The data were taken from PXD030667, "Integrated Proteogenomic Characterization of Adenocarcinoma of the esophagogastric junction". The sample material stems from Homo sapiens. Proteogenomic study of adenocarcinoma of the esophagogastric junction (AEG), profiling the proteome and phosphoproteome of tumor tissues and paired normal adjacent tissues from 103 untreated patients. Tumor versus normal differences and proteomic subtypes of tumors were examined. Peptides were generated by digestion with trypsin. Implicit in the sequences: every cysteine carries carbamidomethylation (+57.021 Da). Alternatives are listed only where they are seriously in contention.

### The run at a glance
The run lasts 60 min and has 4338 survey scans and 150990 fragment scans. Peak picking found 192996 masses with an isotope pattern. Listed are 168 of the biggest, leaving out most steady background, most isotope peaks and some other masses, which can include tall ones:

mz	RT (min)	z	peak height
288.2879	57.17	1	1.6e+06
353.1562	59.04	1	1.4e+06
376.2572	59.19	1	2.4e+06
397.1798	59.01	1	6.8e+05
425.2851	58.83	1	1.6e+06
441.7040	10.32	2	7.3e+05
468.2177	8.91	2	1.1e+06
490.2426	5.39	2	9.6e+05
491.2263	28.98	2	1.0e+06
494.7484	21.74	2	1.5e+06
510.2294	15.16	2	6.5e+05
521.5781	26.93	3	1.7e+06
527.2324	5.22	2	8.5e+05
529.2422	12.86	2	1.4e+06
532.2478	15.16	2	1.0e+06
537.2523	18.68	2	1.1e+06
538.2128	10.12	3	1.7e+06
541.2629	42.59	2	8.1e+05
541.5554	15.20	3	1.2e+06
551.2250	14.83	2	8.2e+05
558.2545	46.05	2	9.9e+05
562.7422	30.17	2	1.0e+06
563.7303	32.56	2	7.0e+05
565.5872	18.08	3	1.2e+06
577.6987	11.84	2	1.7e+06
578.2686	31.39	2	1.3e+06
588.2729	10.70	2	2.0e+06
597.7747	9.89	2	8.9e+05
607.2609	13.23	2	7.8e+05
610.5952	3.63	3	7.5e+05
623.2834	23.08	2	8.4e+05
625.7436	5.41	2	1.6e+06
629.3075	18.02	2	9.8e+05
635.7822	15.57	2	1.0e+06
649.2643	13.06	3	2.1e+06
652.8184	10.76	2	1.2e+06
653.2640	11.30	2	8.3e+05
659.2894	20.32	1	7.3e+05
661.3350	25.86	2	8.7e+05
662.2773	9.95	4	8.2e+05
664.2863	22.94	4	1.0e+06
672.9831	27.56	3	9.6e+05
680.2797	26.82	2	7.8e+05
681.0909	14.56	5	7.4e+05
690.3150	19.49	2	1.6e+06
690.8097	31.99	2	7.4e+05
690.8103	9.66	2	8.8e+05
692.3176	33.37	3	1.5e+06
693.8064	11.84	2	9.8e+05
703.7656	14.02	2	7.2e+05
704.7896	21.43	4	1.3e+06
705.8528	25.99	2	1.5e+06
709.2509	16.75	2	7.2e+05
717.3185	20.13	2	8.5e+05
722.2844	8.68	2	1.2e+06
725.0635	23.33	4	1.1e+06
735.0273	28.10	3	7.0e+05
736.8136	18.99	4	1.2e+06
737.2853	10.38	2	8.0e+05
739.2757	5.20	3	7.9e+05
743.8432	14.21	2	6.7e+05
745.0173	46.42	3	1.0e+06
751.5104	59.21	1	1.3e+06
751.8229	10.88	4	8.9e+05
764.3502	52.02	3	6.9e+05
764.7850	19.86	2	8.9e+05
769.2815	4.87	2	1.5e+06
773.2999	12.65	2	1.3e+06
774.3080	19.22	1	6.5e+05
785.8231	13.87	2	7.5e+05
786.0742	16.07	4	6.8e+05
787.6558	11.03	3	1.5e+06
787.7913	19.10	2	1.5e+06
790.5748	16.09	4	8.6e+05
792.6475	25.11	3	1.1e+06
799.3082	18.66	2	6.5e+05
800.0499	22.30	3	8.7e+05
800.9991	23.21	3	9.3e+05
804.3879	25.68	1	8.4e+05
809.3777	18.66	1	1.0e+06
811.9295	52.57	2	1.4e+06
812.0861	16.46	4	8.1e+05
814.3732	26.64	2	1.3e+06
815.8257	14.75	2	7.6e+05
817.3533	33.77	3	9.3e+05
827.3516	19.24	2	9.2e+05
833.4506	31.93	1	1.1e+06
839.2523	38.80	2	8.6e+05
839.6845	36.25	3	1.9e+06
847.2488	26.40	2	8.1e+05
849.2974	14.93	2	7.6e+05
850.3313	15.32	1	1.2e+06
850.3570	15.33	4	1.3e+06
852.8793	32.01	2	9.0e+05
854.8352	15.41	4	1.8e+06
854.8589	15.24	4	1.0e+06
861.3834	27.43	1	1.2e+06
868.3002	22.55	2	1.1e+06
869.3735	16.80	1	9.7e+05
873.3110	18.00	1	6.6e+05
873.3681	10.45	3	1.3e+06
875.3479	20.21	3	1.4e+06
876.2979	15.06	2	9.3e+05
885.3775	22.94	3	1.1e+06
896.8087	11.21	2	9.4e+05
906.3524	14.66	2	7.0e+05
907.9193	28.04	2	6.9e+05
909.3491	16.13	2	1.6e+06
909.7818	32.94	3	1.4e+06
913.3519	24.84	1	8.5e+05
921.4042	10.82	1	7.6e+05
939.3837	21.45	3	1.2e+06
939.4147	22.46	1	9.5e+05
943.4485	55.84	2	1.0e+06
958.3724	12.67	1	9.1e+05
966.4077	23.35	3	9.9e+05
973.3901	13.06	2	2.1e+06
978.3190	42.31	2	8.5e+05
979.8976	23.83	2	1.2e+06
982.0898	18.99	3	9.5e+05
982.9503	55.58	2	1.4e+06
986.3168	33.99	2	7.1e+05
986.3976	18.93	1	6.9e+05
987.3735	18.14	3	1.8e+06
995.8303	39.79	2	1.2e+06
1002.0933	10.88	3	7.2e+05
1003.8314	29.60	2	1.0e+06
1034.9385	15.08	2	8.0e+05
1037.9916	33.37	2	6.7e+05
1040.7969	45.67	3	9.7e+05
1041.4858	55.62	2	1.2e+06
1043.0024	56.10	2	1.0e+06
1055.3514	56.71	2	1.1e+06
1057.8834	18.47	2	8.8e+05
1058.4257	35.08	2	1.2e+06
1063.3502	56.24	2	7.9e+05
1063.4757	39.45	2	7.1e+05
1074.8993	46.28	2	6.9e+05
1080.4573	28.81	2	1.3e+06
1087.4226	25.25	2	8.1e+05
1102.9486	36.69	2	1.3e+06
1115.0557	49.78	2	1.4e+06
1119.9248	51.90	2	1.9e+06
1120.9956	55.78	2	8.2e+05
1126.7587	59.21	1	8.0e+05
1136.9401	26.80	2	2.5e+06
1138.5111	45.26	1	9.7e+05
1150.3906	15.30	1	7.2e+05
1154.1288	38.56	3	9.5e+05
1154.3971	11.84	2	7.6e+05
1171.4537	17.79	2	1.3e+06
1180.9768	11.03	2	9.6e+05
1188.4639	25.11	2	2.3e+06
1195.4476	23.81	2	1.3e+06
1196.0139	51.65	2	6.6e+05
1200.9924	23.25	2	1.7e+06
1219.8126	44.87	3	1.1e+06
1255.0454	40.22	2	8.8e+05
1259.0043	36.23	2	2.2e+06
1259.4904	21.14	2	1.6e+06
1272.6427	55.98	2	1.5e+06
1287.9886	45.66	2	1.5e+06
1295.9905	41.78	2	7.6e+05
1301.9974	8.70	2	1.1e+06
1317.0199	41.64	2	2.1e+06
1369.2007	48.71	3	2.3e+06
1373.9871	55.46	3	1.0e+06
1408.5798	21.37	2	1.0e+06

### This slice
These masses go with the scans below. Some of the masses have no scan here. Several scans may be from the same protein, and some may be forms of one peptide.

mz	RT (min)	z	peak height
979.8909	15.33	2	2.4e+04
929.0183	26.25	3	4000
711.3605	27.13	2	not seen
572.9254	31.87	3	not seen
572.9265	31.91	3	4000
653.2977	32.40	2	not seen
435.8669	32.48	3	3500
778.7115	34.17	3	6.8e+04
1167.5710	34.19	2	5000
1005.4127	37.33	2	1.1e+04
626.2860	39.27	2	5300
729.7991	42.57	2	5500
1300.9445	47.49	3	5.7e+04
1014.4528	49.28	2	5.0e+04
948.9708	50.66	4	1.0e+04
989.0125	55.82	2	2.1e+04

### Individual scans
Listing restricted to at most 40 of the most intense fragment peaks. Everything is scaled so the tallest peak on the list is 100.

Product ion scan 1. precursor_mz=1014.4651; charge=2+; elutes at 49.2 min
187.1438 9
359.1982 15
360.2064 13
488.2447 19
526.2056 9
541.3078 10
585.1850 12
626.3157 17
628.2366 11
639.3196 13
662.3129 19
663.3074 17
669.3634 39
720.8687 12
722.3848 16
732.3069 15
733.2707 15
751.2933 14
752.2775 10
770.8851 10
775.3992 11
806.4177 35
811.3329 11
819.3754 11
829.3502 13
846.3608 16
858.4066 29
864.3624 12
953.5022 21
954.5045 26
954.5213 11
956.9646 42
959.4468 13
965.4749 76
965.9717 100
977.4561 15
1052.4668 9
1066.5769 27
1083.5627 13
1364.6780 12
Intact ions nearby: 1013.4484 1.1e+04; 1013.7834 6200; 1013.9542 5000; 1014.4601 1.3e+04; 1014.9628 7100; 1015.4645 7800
Assignment: TLCDSSSLLFHQIS(+79.97)PSR [highly likely, 95%]
Protein: Zinc finger protein 33A (ZNF33A, Q06730)
Peak assignments: 187.1438 = a2, 359.1982 = y3, 526.2056 = y4, 541.3078 = y5-H3PO4, 639.3196 = y10++, 669.3634 = y6-H3PO4, 733.2707 = b7-H2O, 751.2933 = b7, 806.4177 = y7-H3PO4, 846.3608 = b8-H2O, 858.4066 = y15-H3PO4++, 864.3624 = b8, 953.5022 = y8-H3PO4, 959.4468 = b9-H2O, 965.4749 = prec-H3PO4++, 965.9717 = prec-H3PO4++ isotope, 977.4561 = b9, 1066.5769 = y9-H3PO4, 1364.6780 = y11

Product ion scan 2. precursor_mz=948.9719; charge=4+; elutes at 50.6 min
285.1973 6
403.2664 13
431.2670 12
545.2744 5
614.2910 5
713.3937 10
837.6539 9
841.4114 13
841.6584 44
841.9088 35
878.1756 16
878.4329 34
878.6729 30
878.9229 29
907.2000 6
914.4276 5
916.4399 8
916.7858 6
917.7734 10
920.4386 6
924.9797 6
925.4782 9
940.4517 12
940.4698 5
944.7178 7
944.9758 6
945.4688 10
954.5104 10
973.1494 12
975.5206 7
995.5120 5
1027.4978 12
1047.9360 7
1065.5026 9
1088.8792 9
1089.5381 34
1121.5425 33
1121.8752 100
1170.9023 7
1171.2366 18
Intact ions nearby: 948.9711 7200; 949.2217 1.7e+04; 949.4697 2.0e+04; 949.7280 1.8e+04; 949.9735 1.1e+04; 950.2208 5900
Assignment: LGIFPANYVAPCRPAASPAPPPSRPSS(+79.97)PVHVAFER [less likely, 35%]; alternatively LGIFPANYVAPCRPAASPAPPPS(+79.97)RPSSPVHVAFER [less likely, 10%]; alternatively LGIFPANYVAPCRPAAS(+79.97)PAPPPSRPSSPVHVAFER [less likely, 5%]; alternatively LGIFPANYVAPCRPAASPAPPPSRPS(+79.97)SPVHVAFER [less likely, 5%]
Protein: Mitogen-activated protein kinase kinase kinase 21 (MAP3K21, Q5TCX8), if the peptide is right
Peak assignments, taking the likeliest candidate: 403.2664 = a4, 431.2670 = b4, 713.3937 = b7, 841.4114 = b16-NH3++, 878.1756 = y32++++, 878.4329 = y32++++ isotope, 916.4399 = y25+++, 920.4386 = y16++, 944.7178 = prec-NH3++++, 944.9758 = prec-NH3++++ isotope, 954.5104 = y8, 973.1494 = y27+++, 975.5206 = b9, 1027.4978 = y28+++, 1065.5026 = y29+++, 1121.5425 = y31+++, 1121.8752 = y31+++ isotope

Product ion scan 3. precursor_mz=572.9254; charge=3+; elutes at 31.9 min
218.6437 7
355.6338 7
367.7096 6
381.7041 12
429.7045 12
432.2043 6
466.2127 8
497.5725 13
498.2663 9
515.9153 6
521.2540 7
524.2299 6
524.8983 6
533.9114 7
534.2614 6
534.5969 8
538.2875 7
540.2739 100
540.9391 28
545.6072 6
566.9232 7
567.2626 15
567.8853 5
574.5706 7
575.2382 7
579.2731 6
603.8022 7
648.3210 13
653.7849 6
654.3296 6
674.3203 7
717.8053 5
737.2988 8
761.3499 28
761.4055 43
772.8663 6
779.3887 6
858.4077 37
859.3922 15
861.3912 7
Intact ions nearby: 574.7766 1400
Assignment: DGHRIS(+79.97)LPSDFQHK [highly likely, 90%]
Protein: Mitogen-activated protein kinase kinase kinase 21 (MAP3K21, Q5TCX8)
Peak assignments: 429.7045 = y7++, 466.2127 = b4, 540.2739 = prec-H3PO4+++, 566.9232 = prec-H2O+++, 567.2626 = prec-NH3+++, 575.2382 = PSDFQ internal, 648.3210 = b6-H3PO4, 674.3203 = y5, 761.3499 = y6, 761.4055 = b7-H3PO4, 772.8663 = y12++, 858.4077 = y7

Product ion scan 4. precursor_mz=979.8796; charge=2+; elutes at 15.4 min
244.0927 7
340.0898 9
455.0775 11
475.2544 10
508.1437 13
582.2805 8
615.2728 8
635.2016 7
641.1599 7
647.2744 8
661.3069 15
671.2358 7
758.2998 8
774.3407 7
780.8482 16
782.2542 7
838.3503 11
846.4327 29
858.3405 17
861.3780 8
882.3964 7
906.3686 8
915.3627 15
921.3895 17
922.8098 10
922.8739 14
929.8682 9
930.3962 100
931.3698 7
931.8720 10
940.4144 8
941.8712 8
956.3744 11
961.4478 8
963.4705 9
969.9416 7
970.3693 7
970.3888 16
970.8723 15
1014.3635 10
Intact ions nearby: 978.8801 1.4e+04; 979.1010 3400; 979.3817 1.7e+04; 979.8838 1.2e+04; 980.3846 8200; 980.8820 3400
Assignment: none found

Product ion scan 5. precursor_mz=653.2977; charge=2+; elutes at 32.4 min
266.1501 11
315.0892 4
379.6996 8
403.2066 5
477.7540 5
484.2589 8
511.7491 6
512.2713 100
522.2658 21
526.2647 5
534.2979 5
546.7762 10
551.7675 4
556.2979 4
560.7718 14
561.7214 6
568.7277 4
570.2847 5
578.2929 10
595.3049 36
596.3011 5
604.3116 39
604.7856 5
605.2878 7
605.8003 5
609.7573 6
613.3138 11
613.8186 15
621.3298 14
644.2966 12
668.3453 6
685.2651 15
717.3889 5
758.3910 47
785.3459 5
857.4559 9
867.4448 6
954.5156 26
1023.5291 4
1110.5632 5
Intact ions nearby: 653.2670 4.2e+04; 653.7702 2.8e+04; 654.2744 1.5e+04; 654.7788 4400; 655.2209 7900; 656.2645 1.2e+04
Assignment: PSS(+79.97)PVHVAFER [highly likely, 95%]
Protein: Mitogen-activated protein kinase kinase kinase 21 (MAP3K21, Q5TCX8)
Peak assignments: 379.6996 = y6++, 477.7540 = y8++, 512.2713 = y9-H3PO4++, 522.2658 = y4, 604.3116 = prec-H3PO4++, 604.7856 = y10++, 605.2878 = y10++ isotope, 621.3298 = y5, 644.2966 = prec-H2O++, 685.2651 = b6, 758.3910 = y6, 857.4559 = y7, 954.5156 = y8, 1023.5291 = y9-H3PO4, 1110.5632 = y10-H3PO4

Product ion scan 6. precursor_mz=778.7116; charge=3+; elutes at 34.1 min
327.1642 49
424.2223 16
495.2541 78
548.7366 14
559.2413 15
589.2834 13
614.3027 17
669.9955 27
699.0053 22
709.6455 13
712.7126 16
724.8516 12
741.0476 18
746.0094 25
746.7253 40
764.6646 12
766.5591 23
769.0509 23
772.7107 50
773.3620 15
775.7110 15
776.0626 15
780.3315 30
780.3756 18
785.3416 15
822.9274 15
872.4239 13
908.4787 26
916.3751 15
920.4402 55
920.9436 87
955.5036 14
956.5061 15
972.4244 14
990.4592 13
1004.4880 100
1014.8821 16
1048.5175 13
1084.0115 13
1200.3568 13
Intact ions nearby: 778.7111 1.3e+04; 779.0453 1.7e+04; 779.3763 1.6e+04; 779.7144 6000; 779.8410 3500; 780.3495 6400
Assignment: PAASPAPPPSRPSS(+79.97)PVHVAFER [less likely, 30%]; alternatively PAASPAPPPS(+79.97)RPSSPVHVAFER [less likely, 15%]; alternatively PAASPAPPPSRPS(+79.97)SPVHVAFER [less likely, 10%]
Protein: Mitogen-activated protein kinase kinase kinase 21 (MAP3K21, Q5TCX8), if the peptide is right
Peak assignments, taking the likeliest candidate: 327.1642 = b4, 495.2541 = b6, 699.0053 = y19+++, 772.7107 = prec-H2O+++, 822.9274 = y15-H3PO4++, 920.4402 = y16++, 920.9436 = y16++ isotope, 955.5036 = y18-H3PO4++, 1004.4880 = y18++

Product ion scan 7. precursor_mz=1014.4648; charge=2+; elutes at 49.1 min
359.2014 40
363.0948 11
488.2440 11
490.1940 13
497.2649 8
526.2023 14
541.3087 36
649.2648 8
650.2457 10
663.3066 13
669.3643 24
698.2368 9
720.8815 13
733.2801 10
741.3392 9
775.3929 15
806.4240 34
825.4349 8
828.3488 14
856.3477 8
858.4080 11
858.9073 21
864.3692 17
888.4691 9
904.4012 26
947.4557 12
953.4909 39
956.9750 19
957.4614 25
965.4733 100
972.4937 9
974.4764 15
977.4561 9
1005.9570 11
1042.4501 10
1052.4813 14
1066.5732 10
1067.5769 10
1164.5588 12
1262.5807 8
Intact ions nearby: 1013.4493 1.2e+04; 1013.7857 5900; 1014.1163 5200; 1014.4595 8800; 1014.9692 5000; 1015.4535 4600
Same precursor as scan 1 and at about the same time. Shared peaks include that scan's b8, b9, y3 and y4.
Assignment: TLCDSSSLLFHQIS(+79.97)PSR [almost certain, 98%]
Protein: Zinc finger protein 33A (ZNF33A, Q06730)
Peak assignments: 359.2014 = y3, 363.0948 = CDS internal, 490.1940 = b4, 526.2023 = y4, 541.3087 = y5-H3PO4, 669.3643 = y6-H3PO4, 720.8815 = y13-H3PO4++, 733.2801 = b7-H2O, 806.4240 = y7-H3PO4, 858.4080 = y15-H3PO4++, 858.9073 = y15-H3PO4++ isotope, 864.3692 = b8, 904.4012 = y7, 953.4909 = y8-H3PO4, 965.4733 = prec-H3PO4++, 977.4561 = b9, 1005.9570 = prec-NH3++, 1066.5732 = y9-H3PO4, 1067.5769 = y9-H3PO4 isotope, 1164.5588 = y9

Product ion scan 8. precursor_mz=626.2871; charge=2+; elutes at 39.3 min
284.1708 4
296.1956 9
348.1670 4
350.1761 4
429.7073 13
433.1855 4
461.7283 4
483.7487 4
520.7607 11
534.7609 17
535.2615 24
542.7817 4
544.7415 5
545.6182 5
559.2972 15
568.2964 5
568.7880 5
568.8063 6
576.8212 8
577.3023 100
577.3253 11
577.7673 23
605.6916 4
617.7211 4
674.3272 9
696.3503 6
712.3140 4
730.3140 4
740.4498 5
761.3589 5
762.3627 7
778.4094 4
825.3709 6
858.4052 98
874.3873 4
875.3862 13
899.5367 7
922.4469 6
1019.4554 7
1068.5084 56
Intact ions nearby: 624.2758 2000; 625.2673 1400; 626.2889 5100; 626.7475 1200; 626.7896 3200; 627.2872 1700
Relative to scan 3, the neutral mass is about 465.19 Da lighter. The peaks in common include scan 3's y5, y6, y7 and y7++.
Assignment: IS(+79.97)LPSDFQHK [almost certain, 99%]
Protein: Mitogen-activated protein kinase kinase kinase 21 (MAP3K21, Q5TCX8) (or a close relative)
Peak assignments: 284.1708 = y2, 296.1956 = b3-H3PO4, 429.7073 = y7++, 520.7607 = y9-H3PO4++, 559.2972 = y4, 577.3023 = prec-H3PO4++, 674.3272 = y5, 761.3589 = y6, 858.4052 = y7

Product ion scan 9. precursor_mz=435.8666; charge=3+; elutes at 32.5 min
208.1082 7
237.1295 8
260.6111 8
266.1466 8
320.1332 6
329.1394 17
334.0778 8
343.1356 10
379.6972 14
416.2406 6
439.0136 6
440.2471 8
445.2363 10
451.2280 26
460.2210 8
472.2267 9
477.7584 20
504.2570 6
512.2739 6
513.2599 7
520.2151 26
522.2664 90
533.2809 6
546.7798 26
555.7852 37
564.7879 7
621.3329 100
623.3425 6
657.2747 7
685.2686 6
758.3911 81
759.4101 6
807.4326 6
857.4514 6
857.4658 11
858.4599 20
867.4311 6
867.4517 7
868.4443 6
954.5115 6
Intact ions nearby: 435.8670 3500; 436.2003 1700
Same neutral mass as scan 5, in a different charge state and at about the same time. Recurring here: scan 5's b6, y4, y5, y6, y6++, y7, y8 and y8++.
Assignment: PSS(+79.97)PVHVAFER [highly likely, 85%]; alternatively PS(+79.97)SPVHVAFER [less likely, 15%]
Protein: Mitogen-activated protein kinase kinase kinase 21 (MAP3K21, Q5TCX8)
Peak assignments, taking the likeliest candidate: 334.0778 = b3-H2O, 343.1356 = b6++, 379.6972 = y6++, 451.2280 = y3, 477.7584 = y8++, 504.2570 = y4-H2O, 512.2739 = y9-H3PO4++, 522.2664 = y4, 555.7852 = y10-H3PO4++, 621.3329 = y5, 657.2747 = a6, 685.2686 = b6, 758.3911 = y6, 857.4658 = y7, 954.5115 = y8

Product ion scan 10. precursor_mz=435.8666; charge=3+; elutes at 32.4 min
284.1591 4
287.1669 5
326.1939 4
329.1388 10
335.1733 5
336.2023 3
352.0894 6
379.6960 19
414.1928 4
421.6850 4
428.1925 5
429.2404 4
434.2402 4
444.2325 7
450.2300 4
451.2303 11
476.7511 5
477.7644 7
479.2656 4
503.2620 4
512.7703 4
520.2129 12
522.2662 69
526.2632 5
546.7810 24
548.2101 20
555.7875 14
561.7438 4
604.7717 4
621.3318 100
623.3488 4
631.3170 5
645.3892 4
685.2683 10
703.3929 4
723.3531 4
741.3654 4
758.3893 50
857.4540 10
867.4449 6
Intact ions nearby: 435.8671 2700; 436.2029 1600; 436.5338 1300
Same precursor as scan 9 and at about the same time. A modification may sit on another residue here, which would move the fragments between the two sites. The peaks in common include that scan's b6, y3, y4, y5, y6, y6++, y7 and y8++.
Assignment: PS(+79.97)SPVHVAFER [about even, 55%]; alternatively PSS(+79.97)PVHVAFER [about even, 40%]
Protein: Mitogen-activated protein kinase kinase kinase 21 (MAP3K21, Q5TCX8)
Peak assignments, taking the likeliest candidate: 284.1591 = SPV internal, 336.2023 = VHV internal, 352.0894 = b3, 379.6960 = y6++, 428.1925 = b8++, 429.2404 = y7++, 450.2300 = b5-H3PO4, 451.2303 = y3, 477.7644 = y8++, 512.7703 = y9-NH3++, 520.2129 = a5, 522.2662 = y4, 548.2101 = b5, 555.7875 = y10-H3PO4++, 604.7717 = y10++, 621.3318 = y5, 685.2683 = b6, 741.3654 = y6-NH3, 758.3893 = y6, 857.4540 = y7

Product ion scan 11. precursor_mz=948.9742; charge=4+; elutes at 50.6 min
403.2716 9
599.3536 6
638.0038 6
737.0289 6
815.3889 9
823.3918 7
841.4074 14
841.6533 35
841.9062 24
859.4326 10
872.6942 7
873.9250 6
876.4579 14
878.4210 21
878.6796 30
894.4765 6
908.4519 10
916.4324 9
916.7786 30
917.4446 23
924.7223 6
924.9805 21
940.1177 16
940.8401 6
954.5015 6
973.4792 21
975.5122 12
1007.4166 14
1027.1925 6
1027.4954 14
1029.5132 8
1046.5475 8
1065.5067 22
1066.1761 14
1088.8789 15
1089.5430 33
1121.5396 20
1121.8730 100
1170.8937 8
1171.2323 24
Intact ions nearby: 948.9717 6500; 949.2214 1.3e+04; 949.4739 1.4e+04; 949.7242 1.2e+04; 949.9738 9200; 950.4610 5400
Assignment: LGIFPANYVAPCRPAASPAPPPSRPSS(+79.97)PVHVAFER [about even, 40%]; alternatively LGIFPANYVAPCRPAASPAPPPS(+79.97)RPSSPVHVAFER [less likely, 5%]; alternatively LGIFPANYVAPCRPAASPAPPPSRPS(+79.97)SPVHVAFER [less likely, 5%]; alternatively LGIFPANYVAPCRPAAS(+79.97)PAPPPSRPSSPVHVAFER [less likely, 5%]
Protein: Mitogen-activated protein kinase kinase kinase 21 (MAP3K21, Q5TCX8), if the peptide is right
Peak assignments, taking the likeliest candidate: 599.3536 = b6, 823.3918 = y14++, 841.4074 = b16-NH3++, 841.9062 = b16-NH3++ isotope, 859.4326 = b8-NH3, 876.4579 = b8, 916.4324 = y25+++, 940.1177 = y26+++, 954.5015 = y8, 975.5122 = b9, 1027.4954 = y28+++, 1029.5132 = b10-NH3, 1046.5475 = b10, 1065.5067 = y29+++, 1121.5396 = y31+++

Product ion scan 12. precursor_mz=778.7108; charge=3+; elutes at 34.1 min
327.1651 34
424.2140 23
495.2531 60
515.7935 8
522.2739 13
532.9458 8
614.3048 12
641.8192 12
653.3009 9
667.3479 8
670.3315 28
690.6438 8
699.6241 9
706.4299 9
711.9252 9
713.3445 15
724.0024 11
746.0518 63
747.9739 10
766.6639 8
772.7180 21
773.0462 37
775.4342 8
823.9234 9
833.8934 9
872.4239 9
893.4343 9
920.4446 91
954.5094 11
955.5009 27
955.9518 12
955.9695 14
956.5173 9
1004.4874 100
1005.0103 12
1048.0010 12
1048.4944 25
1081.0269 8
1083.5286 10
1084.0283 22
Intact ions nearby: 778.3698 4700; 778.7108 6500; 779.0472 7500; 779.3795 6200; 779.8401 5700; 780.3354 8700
Assignment: PAASPAPPPSRPSS(+79.97)PVHVAFER [more likely than not, 65%]; alternatively PAASPAPPPSRPS(+79.97)SPVHVAFER [less likely, 15%]; alternatively PAASPAPPPS(+79.97)RPSSPVHVAFER [less likely, 5%]
Protein: Mitogen-activated protein kinase kinase kinase 21 (MAP3K21, Q5TCX8)
Peak assignments, taking the likeliest candidate: 327.1651 = b4, 424.2140 = b5, 495.2531 = b6, 641.8192 = b14-H3PO4++, 653.3009 = y11++, 746.0518 = prec-H3PO4+++, 772.7180 = prec-H2O+++, 773.0462 = prec-NH3+++, 920.4446 = y16++, 954.5094 = y8, 955.5009 = y18-H3PO4++, 955.9695 = y17++, 1004.4874 = y18++, 1048.0010 = y19++, 1048.4944 = y19++ isotope, 1083.5286 = y20++, 1084.0283 = y20++ isotope

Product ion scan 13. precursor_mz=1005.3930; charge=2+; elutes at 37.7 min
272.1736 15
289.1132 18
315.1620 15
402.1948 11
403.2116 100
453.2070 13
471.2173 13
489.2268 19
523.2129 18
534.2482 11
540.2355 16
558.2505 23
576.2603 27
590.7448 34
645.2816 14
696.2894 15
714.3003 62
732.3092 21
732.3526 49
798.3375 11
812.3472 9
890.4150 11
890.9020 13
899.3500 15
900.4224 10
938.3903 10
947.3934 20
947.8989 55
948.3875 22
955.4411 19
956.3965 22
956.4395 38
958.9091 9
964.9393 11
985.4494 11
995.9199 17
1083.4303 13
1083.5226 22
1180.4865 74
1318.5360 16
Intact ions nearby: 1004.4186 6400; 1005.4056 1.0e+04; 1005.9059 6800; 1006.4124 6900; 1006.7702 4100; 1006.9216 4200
Assignment: SLNSSSSS(+79.97)PPSS(+79.97)PTMMPR [about even, 50%]; alternatively SLNSSSS(+79.97)SPPSS(+79.97)PTMMPR [less likely, 30%]; alternatively SLNSSS(+79.97)SSPPSS(+79.97)PTMMPR [less likely, 10%]
Protein: Mitogen-activated protein kinase kinase kinase 21 (MAP3K21, Q5TCX8)
Peak assignments, taking the likeliest candidate: 272.1736 = y2, 289.1132 = NSS internal, 315.1620 = b3, 402.1948 = b4, 403.2116 = y3, 471.2173 = b5-H2O, 489.2268 = b5, 534.2482 = y4, 558.2505 = b6-H2O, 576.2603 = b6, 590.7448 = y10++, 645.2816 = b7-H2O, 732.3092 = b8-H3PO4, 732.3526 = y6, 899.3500 = y7, 956.3965 = prec-H3PO4++, 985.4494 = y9-H3PO4, 1083.4303 = y9, 1180.4865 = y10

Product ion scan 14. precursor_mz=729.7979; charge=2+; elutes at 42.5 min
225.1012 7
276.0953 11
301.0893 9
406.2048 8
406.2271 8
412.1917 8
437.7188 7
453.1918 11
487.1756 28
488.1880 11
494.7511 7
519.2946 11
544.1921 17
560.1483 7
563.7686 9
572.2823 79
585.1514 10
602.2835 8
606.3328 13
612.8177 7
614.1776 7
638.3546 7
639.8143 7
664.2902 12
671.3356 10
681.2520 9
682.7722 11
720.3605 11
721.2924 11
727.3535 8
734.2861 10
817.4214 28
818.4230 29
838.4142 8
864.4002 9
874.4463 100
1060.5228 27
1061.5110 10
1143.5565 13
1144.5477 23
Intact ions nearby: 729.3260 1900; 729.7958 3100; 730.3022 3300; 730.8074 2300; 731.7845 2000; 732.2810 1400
Assignment: GCT(+79.97)WGPNSIQMK [almost certain, 99%]
Protein: Mitogen-activated protein kinase kinase kinase 21 (MAP3K21, Q5TCX8)
Peak assignments: 406.2048 = y3, 437.7188 = y8++, 487.1756 = b4-H3PO4, 519.2946 = y4, 544.1921 = b5-H3PO4, 572.2823 = y10-H3PO4++, 585.1514 = b4, 606.3328 = y5, 720.3605 = y6, 721.2924 = prec-NH3++, 817.4214 = y7, 818.4230 = y7 isotope, 874.4463 = y8, 1060.5228 = y9, 1143.5565 = y10-H3PO4

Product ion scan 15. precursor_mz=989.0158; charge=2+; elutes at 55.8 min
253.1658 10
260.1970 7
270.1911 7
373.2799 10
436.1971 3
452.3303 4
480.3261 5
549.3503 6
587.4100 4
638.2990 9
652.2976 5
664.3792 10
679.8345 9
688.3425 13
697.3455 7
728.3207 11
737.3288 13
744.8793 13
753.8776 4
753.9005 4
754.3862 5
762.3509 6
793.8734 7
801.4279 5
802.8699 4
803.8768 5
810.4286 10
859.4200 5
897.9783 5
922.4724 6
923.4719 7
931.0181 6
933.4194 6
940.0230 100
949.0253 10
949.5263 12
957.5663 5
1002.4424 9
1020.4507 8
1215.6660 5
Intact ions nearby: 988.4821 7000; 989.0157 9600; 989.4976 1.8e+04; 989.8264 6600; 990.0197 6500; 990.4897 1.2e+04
Assignment: IRPLS(+79.97)DGNSPWSTILIK [almost certain, 99%]
Protein: Mitogen-activated protein kinase kinase kinase 21 (MAP3K21, Q5TCX8)
Peak assignments: 253.1658 = b2-NH3, 260.1970 = y2, 270.1911 = b2, 373.2799 = y3, 452.3303 = a4, 480.3261 = b4, 549.3503 = b5-H3PO4, 587.4100 = y5, 652.2976 = b11++, 664.3792 = b6-H3PO4, 697.3455 = b13-H3PO4++, 737.3288 = b13-H2O++, 753.8776 = b14-H3PO4++, 754.3862 = b14-H3PO4++ isotope, 762.3509 = b6, 793.8734 = b14-H2O++, 802.8699 = b14++, 810.4286 = b15-H3PO4++, 859.4200 = b15++, 922.4724 = b9-H3PO4, 923.4719 = y16-H2O++, 933.4194 = b8, 940.0230 = prec-H3PO4++, 957.5663 = y8, 1002.4424 = b9-H2O, 1020.4507 = b9, 1215.6660 = y11

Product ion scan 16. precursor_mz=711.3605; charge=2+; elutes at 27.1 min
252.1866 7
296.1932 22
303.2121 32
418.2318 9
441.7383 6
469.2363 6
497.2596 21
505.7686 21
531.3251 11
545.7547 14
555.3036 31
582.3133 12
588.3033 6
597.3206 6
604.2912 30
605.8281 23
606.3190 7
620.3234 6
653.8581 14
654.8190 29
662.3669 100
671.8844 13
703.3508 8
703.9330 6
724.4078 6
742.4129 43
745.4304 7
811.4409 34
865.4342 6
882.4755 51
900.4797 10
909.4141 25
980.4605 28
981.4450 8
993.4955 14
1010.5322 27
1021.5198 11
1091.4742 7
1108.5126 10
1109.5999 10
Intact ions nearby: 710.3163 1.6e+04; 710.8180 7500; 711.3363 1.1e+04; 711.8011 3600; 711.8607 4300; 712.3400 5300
Assignment: ITVQAS(+79.97)PNLDKR [almost certain, 99%]
Protein: Mitogen-activated protein kinase kinase kinase 21 (MAP3K21, Q5TCX8)
Peak assignments: 296.1932 = b3-H2O, 303.2121 = y2, 441.7383 = y8-H3PO4++, 505.7686 = y9-H3PO4++, 531.3251 = y4, 545.7547 = y9-H2O++, 555.3036 = y10-H3PO4++, 582.3133 = b6-H3PO4, 604.2912 = y10++, 605.8281 = y11-H3PO4++, 654.8190 = y11++, 662.3669 = prec-H3PO4++, 724.4078 = y6-H2O, 742.4129 = y6, 811.4409 = y7-H3PO4, 882.4755 = y8-H3PO4, 909.4141 = y7, 980.4605 = y8, 1010.5322 = y9-H3PO4, 1021.5198 = b10-H3PO4, 1091.4742 = y9-NH3, 1108.5126 = y9, 1109.5999 = y10-H3PO4

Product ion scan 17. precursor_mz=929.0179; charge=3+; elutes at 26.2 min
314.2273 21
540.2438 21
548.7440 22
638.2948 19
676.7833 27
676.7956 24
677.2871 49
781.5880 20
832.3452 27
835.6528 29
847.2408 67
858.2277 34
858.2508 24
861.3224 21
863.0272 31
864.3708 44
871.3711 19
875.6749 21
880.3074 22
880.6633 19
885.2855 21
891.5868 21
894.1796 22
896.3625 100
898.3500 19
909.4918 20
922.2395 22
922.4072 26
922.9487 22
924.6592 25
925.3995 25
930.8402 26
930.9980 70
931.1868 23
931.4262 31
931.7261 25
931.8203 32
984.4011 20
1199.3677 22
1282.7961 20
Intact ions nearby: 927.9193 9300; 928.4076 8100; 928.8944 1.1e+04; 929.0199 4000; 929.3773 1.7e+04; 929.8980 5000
Assignment: no reliable match

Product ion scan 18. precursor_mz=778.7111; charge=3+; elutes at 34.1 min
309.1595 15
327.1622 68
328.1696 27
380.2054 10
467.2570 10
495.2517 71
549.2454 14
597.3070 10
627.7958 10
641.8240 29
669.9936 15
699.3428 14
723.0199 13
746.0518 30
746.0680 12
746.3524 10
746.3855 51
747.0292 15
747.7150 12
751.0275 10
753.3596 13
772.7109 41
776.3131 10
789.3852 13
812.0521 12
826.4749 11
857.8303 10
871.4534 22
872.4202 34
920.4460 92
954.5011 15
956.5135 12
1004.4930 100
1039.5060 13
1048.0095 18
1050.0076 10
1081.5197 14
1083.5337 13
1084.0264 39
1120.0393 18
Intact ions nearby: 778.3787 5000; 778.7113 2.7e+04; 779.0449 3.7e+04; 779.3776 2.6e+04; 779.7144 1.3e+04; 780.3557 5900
Assignment: PAASPAPPPSRPSS(+79.97)PVHVAFER [about even, 40%]; alternatively PAASPAPPPS(+79.97)RPSSPVHVAFER [less likely, 10%]; alternatively PAASPAPPPSRPS(+79.97)SPVHVAFER [less likely, 5%]
Protein: Mitogen-activated protein kinase kinase kinase 21 (MAP3K21, Q5TCX8), if the peptide is right
Peak assignments, taking the likeliest candidate: 309.1595 = b4-H2O, 327.1622 = b4, 467.2570 = a6, 495.2517 = b6, 641.8240 = b14-H3PO4++, 746.0518 = prec-H3PO4+++, 746.3855 = prec-H3PO4+++ isotope, 772.7109 = prec-H2O+++, 871.4534 = y16-H3PO4++, 920.4460 = y16++, 954.5011 = y8, 1004.4930 = y18++, 1039.5060 = y19-NH3++, 1048.0095 = y19++, 1083.5337 = y20++

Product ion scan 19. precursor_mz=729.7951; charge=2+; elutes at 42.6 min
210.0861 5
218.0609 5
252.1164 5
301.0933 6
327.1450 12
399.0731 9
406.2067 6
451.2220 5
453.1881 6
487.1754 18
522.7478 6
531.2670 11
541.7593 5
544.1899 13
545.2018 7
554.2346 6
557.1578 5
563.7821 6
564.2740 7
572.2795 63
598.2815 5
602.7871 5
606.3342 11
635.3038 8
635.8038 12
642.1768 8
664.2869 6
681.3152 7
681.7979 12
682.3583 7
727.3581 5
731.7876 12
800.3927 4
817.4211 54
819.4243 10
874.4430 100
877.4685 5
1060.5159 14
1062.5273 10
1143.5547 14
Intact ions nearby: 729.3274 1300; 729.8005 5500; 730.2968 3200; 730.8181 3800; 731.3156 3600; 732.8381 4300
Same precursor as scan 14 and at about the same time. The peaks in common include scan 14's y3, y5, y7, y8 and y9.
Assignment: GCT(+79.97)WGPNSIQMK [almost certain, 99%]
Protein: Mitogen-activated protein kinase kinase kinase 21 (MAP3K21, Q5TCX8)
Peak assignments: 218.0609 = b2, 301.0933 = b3-H3PO4, 399.0731 = b3, 406.2067 = y3, 487.1754 = b4-H3PO4, 544.1899 = b5-H3PO4, 572.2795 = y10-H3PO4++, 606.3342 = y5, 642.1768 = b5, 800.3927 = y7-NH3, 817.4211 = y7, 874.4430 = y8, 1060.5159 = y9, 1143.5547 = y10-H3PO4

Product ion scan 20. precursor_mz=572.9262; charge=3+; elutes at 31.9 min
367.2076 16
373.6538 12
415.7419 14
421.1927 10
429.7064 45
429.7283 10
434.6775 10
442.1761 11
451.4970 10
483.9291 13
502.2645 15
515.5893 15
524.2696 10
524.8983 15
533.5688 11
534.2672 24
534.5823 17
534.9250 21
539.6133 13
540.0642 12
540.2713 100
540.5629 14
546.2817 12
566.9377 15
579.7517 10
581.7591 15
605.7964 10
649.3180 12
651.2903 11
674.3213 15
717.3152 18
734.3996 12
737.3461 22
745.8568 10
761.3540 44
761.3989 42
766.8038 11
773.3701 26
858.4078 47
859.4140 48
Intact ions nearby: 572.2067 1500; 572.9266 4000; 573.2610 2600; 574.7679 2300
Same precursor as scan 3 and at about the same time. The peaks in common include scan 3's y5, y6, y7 and y7++.
Assignment: DGHRIS(+79.97)LPSDFQHK [highly likely, 90%]
Protein: Mitogen-activated protein kinase kinase kinase 21 (MAP3K21, Q5TCX8)
Peak assignments: 373.6538 = b6++, 421.1927 = b7-H2O++, 429.7064 = y7++, 429.7283 = b8-H3PO4++, 540.2713 = prec-H3PO4+++, 566.9377 = prec-H2O+++, 579.7517 = b10++, 674.3213 = y5, 717.3152 = b12++, 761.3540 = y6, 761.3989 = b7-H3PO4, 858.4078 = y7, 859.4140 = y7 isotope

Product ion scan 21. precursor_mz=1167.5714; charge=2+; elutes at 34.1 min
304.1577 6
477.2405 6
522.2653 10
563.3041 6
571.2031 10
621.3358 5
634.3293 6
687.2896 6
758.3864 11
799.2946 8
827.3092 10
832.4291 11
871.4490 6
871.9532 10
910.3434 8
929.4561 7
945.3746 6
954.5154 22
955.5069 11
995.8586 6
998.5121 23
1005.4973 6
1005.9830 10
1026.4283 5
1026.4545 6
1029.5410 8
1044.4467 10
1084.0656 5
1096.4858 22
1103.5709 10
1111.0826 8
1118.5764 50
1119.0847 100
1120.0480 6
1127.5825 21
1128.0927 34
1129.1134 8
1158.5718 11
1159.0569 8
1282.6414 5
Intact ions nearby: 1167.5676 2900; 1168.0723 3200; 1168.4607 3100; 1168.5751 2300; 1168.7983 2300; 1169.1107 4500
Against scan 5, the neutral mass is about 1028.55 Da heavier. The peaks in common include that scan's y4, y5, y6 and y8.
Assignment: PAASPAPPPSRPSS(+79.97)PVHVAFER [more likely than not, 80%]; alternatively PAASPAPPPSRPS(+79.97)SPVHVAFER [less likely, 10%]
Protein: Mitogen-activated protein kinase kinase kinase 21 (MAP3K21, Q5TCX8)
Peak assignments, taking the likeliest candidate: 304.1577 = y2, 477.2405 = b6-H2O, 522.2653 = y4, 621.3358 = y5, 758.3864 = y6, 871.4490 = y16-H3PO4++, 871.9532 = y16-H3PO4++ isotope, 954.5154 = y8, 955.5069 = y18-H3PO4++, 1029.5410 = b11, 1118.5764 = prec-H3PO4++, 1119.0847 = prec-H3PO4++ isotope, 1158.5718 = prec-H2O++, 1159.0569 = prec-NH3++, 1282.6414 = b14-H3PO4

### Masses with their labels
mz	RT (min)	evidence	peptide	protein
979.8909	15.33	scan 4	no label	-
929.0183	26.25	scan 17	no label	-
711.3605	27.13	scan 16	ITVQAS(+79.97)PNLDKR	MAP3K21
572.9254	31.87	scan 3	DGHRIS(+79.97)LPSDFQHK	MAP3K21
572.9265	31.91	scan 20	DGHRIS(+79.97)LPSDFQHK	MAP3K21
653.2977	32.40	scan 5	PSS(+79.97)PVHVAFER	MAP3K21
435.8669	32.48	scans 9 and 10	PSS(+79.97)PVHVAFER (site uncertain)	MAP3K21
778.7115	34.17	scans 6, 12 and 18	PAASPAPPPSRPSS(+79.97)PVHVAFER (site uncertain)	MAP3K21
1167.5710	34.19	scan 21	PAASPAPPPSRPSS(+79.97)PVHVAFER (site uncertain)	MAP3K21
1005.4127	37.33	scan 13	SLNSSSSS(+79.97)PPSS(+79.97)PTMMPR (site uncertain)	MAP3K21
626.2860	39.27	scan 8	IS(+79.97)LPSDFQHK	MAP3K21 (or a close relative)
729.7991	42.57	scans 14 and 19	GCT(+79.97)WGPNSIQMK	MAP3K21
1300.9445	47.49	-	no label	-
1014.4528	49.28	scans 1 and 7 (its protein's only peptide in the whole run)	TLCDSSSLLFHQIS(+79.97)PSR	ZNF33A (rests on one peptide)
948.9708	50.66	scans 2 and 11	LGIFPANYVAPCRPAASPAPPPSRPSS(+79.97)PVHVAFER (only a guess)	MAP3K21, if the peptide is right
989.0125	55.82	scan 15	IRPLS(+79.97)DGNSPWSTILIK	MAP3K21

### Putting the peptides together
- Scans 3, 5, 8, 9, 10, 12, 13, 14, 15, 16, 19, 20 and 21: 8 peptides of Mitogen-activated protein kinase kinase kinase 21 (MAP3K21, Q5TCX8). These scans cover residues 102-123, 509-534, 536-553, 590-601 and 610-626 of its 1036 residues. 1 of the peptides could also come from a close relative. Scans 2, 6, 11 and 18 may belong here too.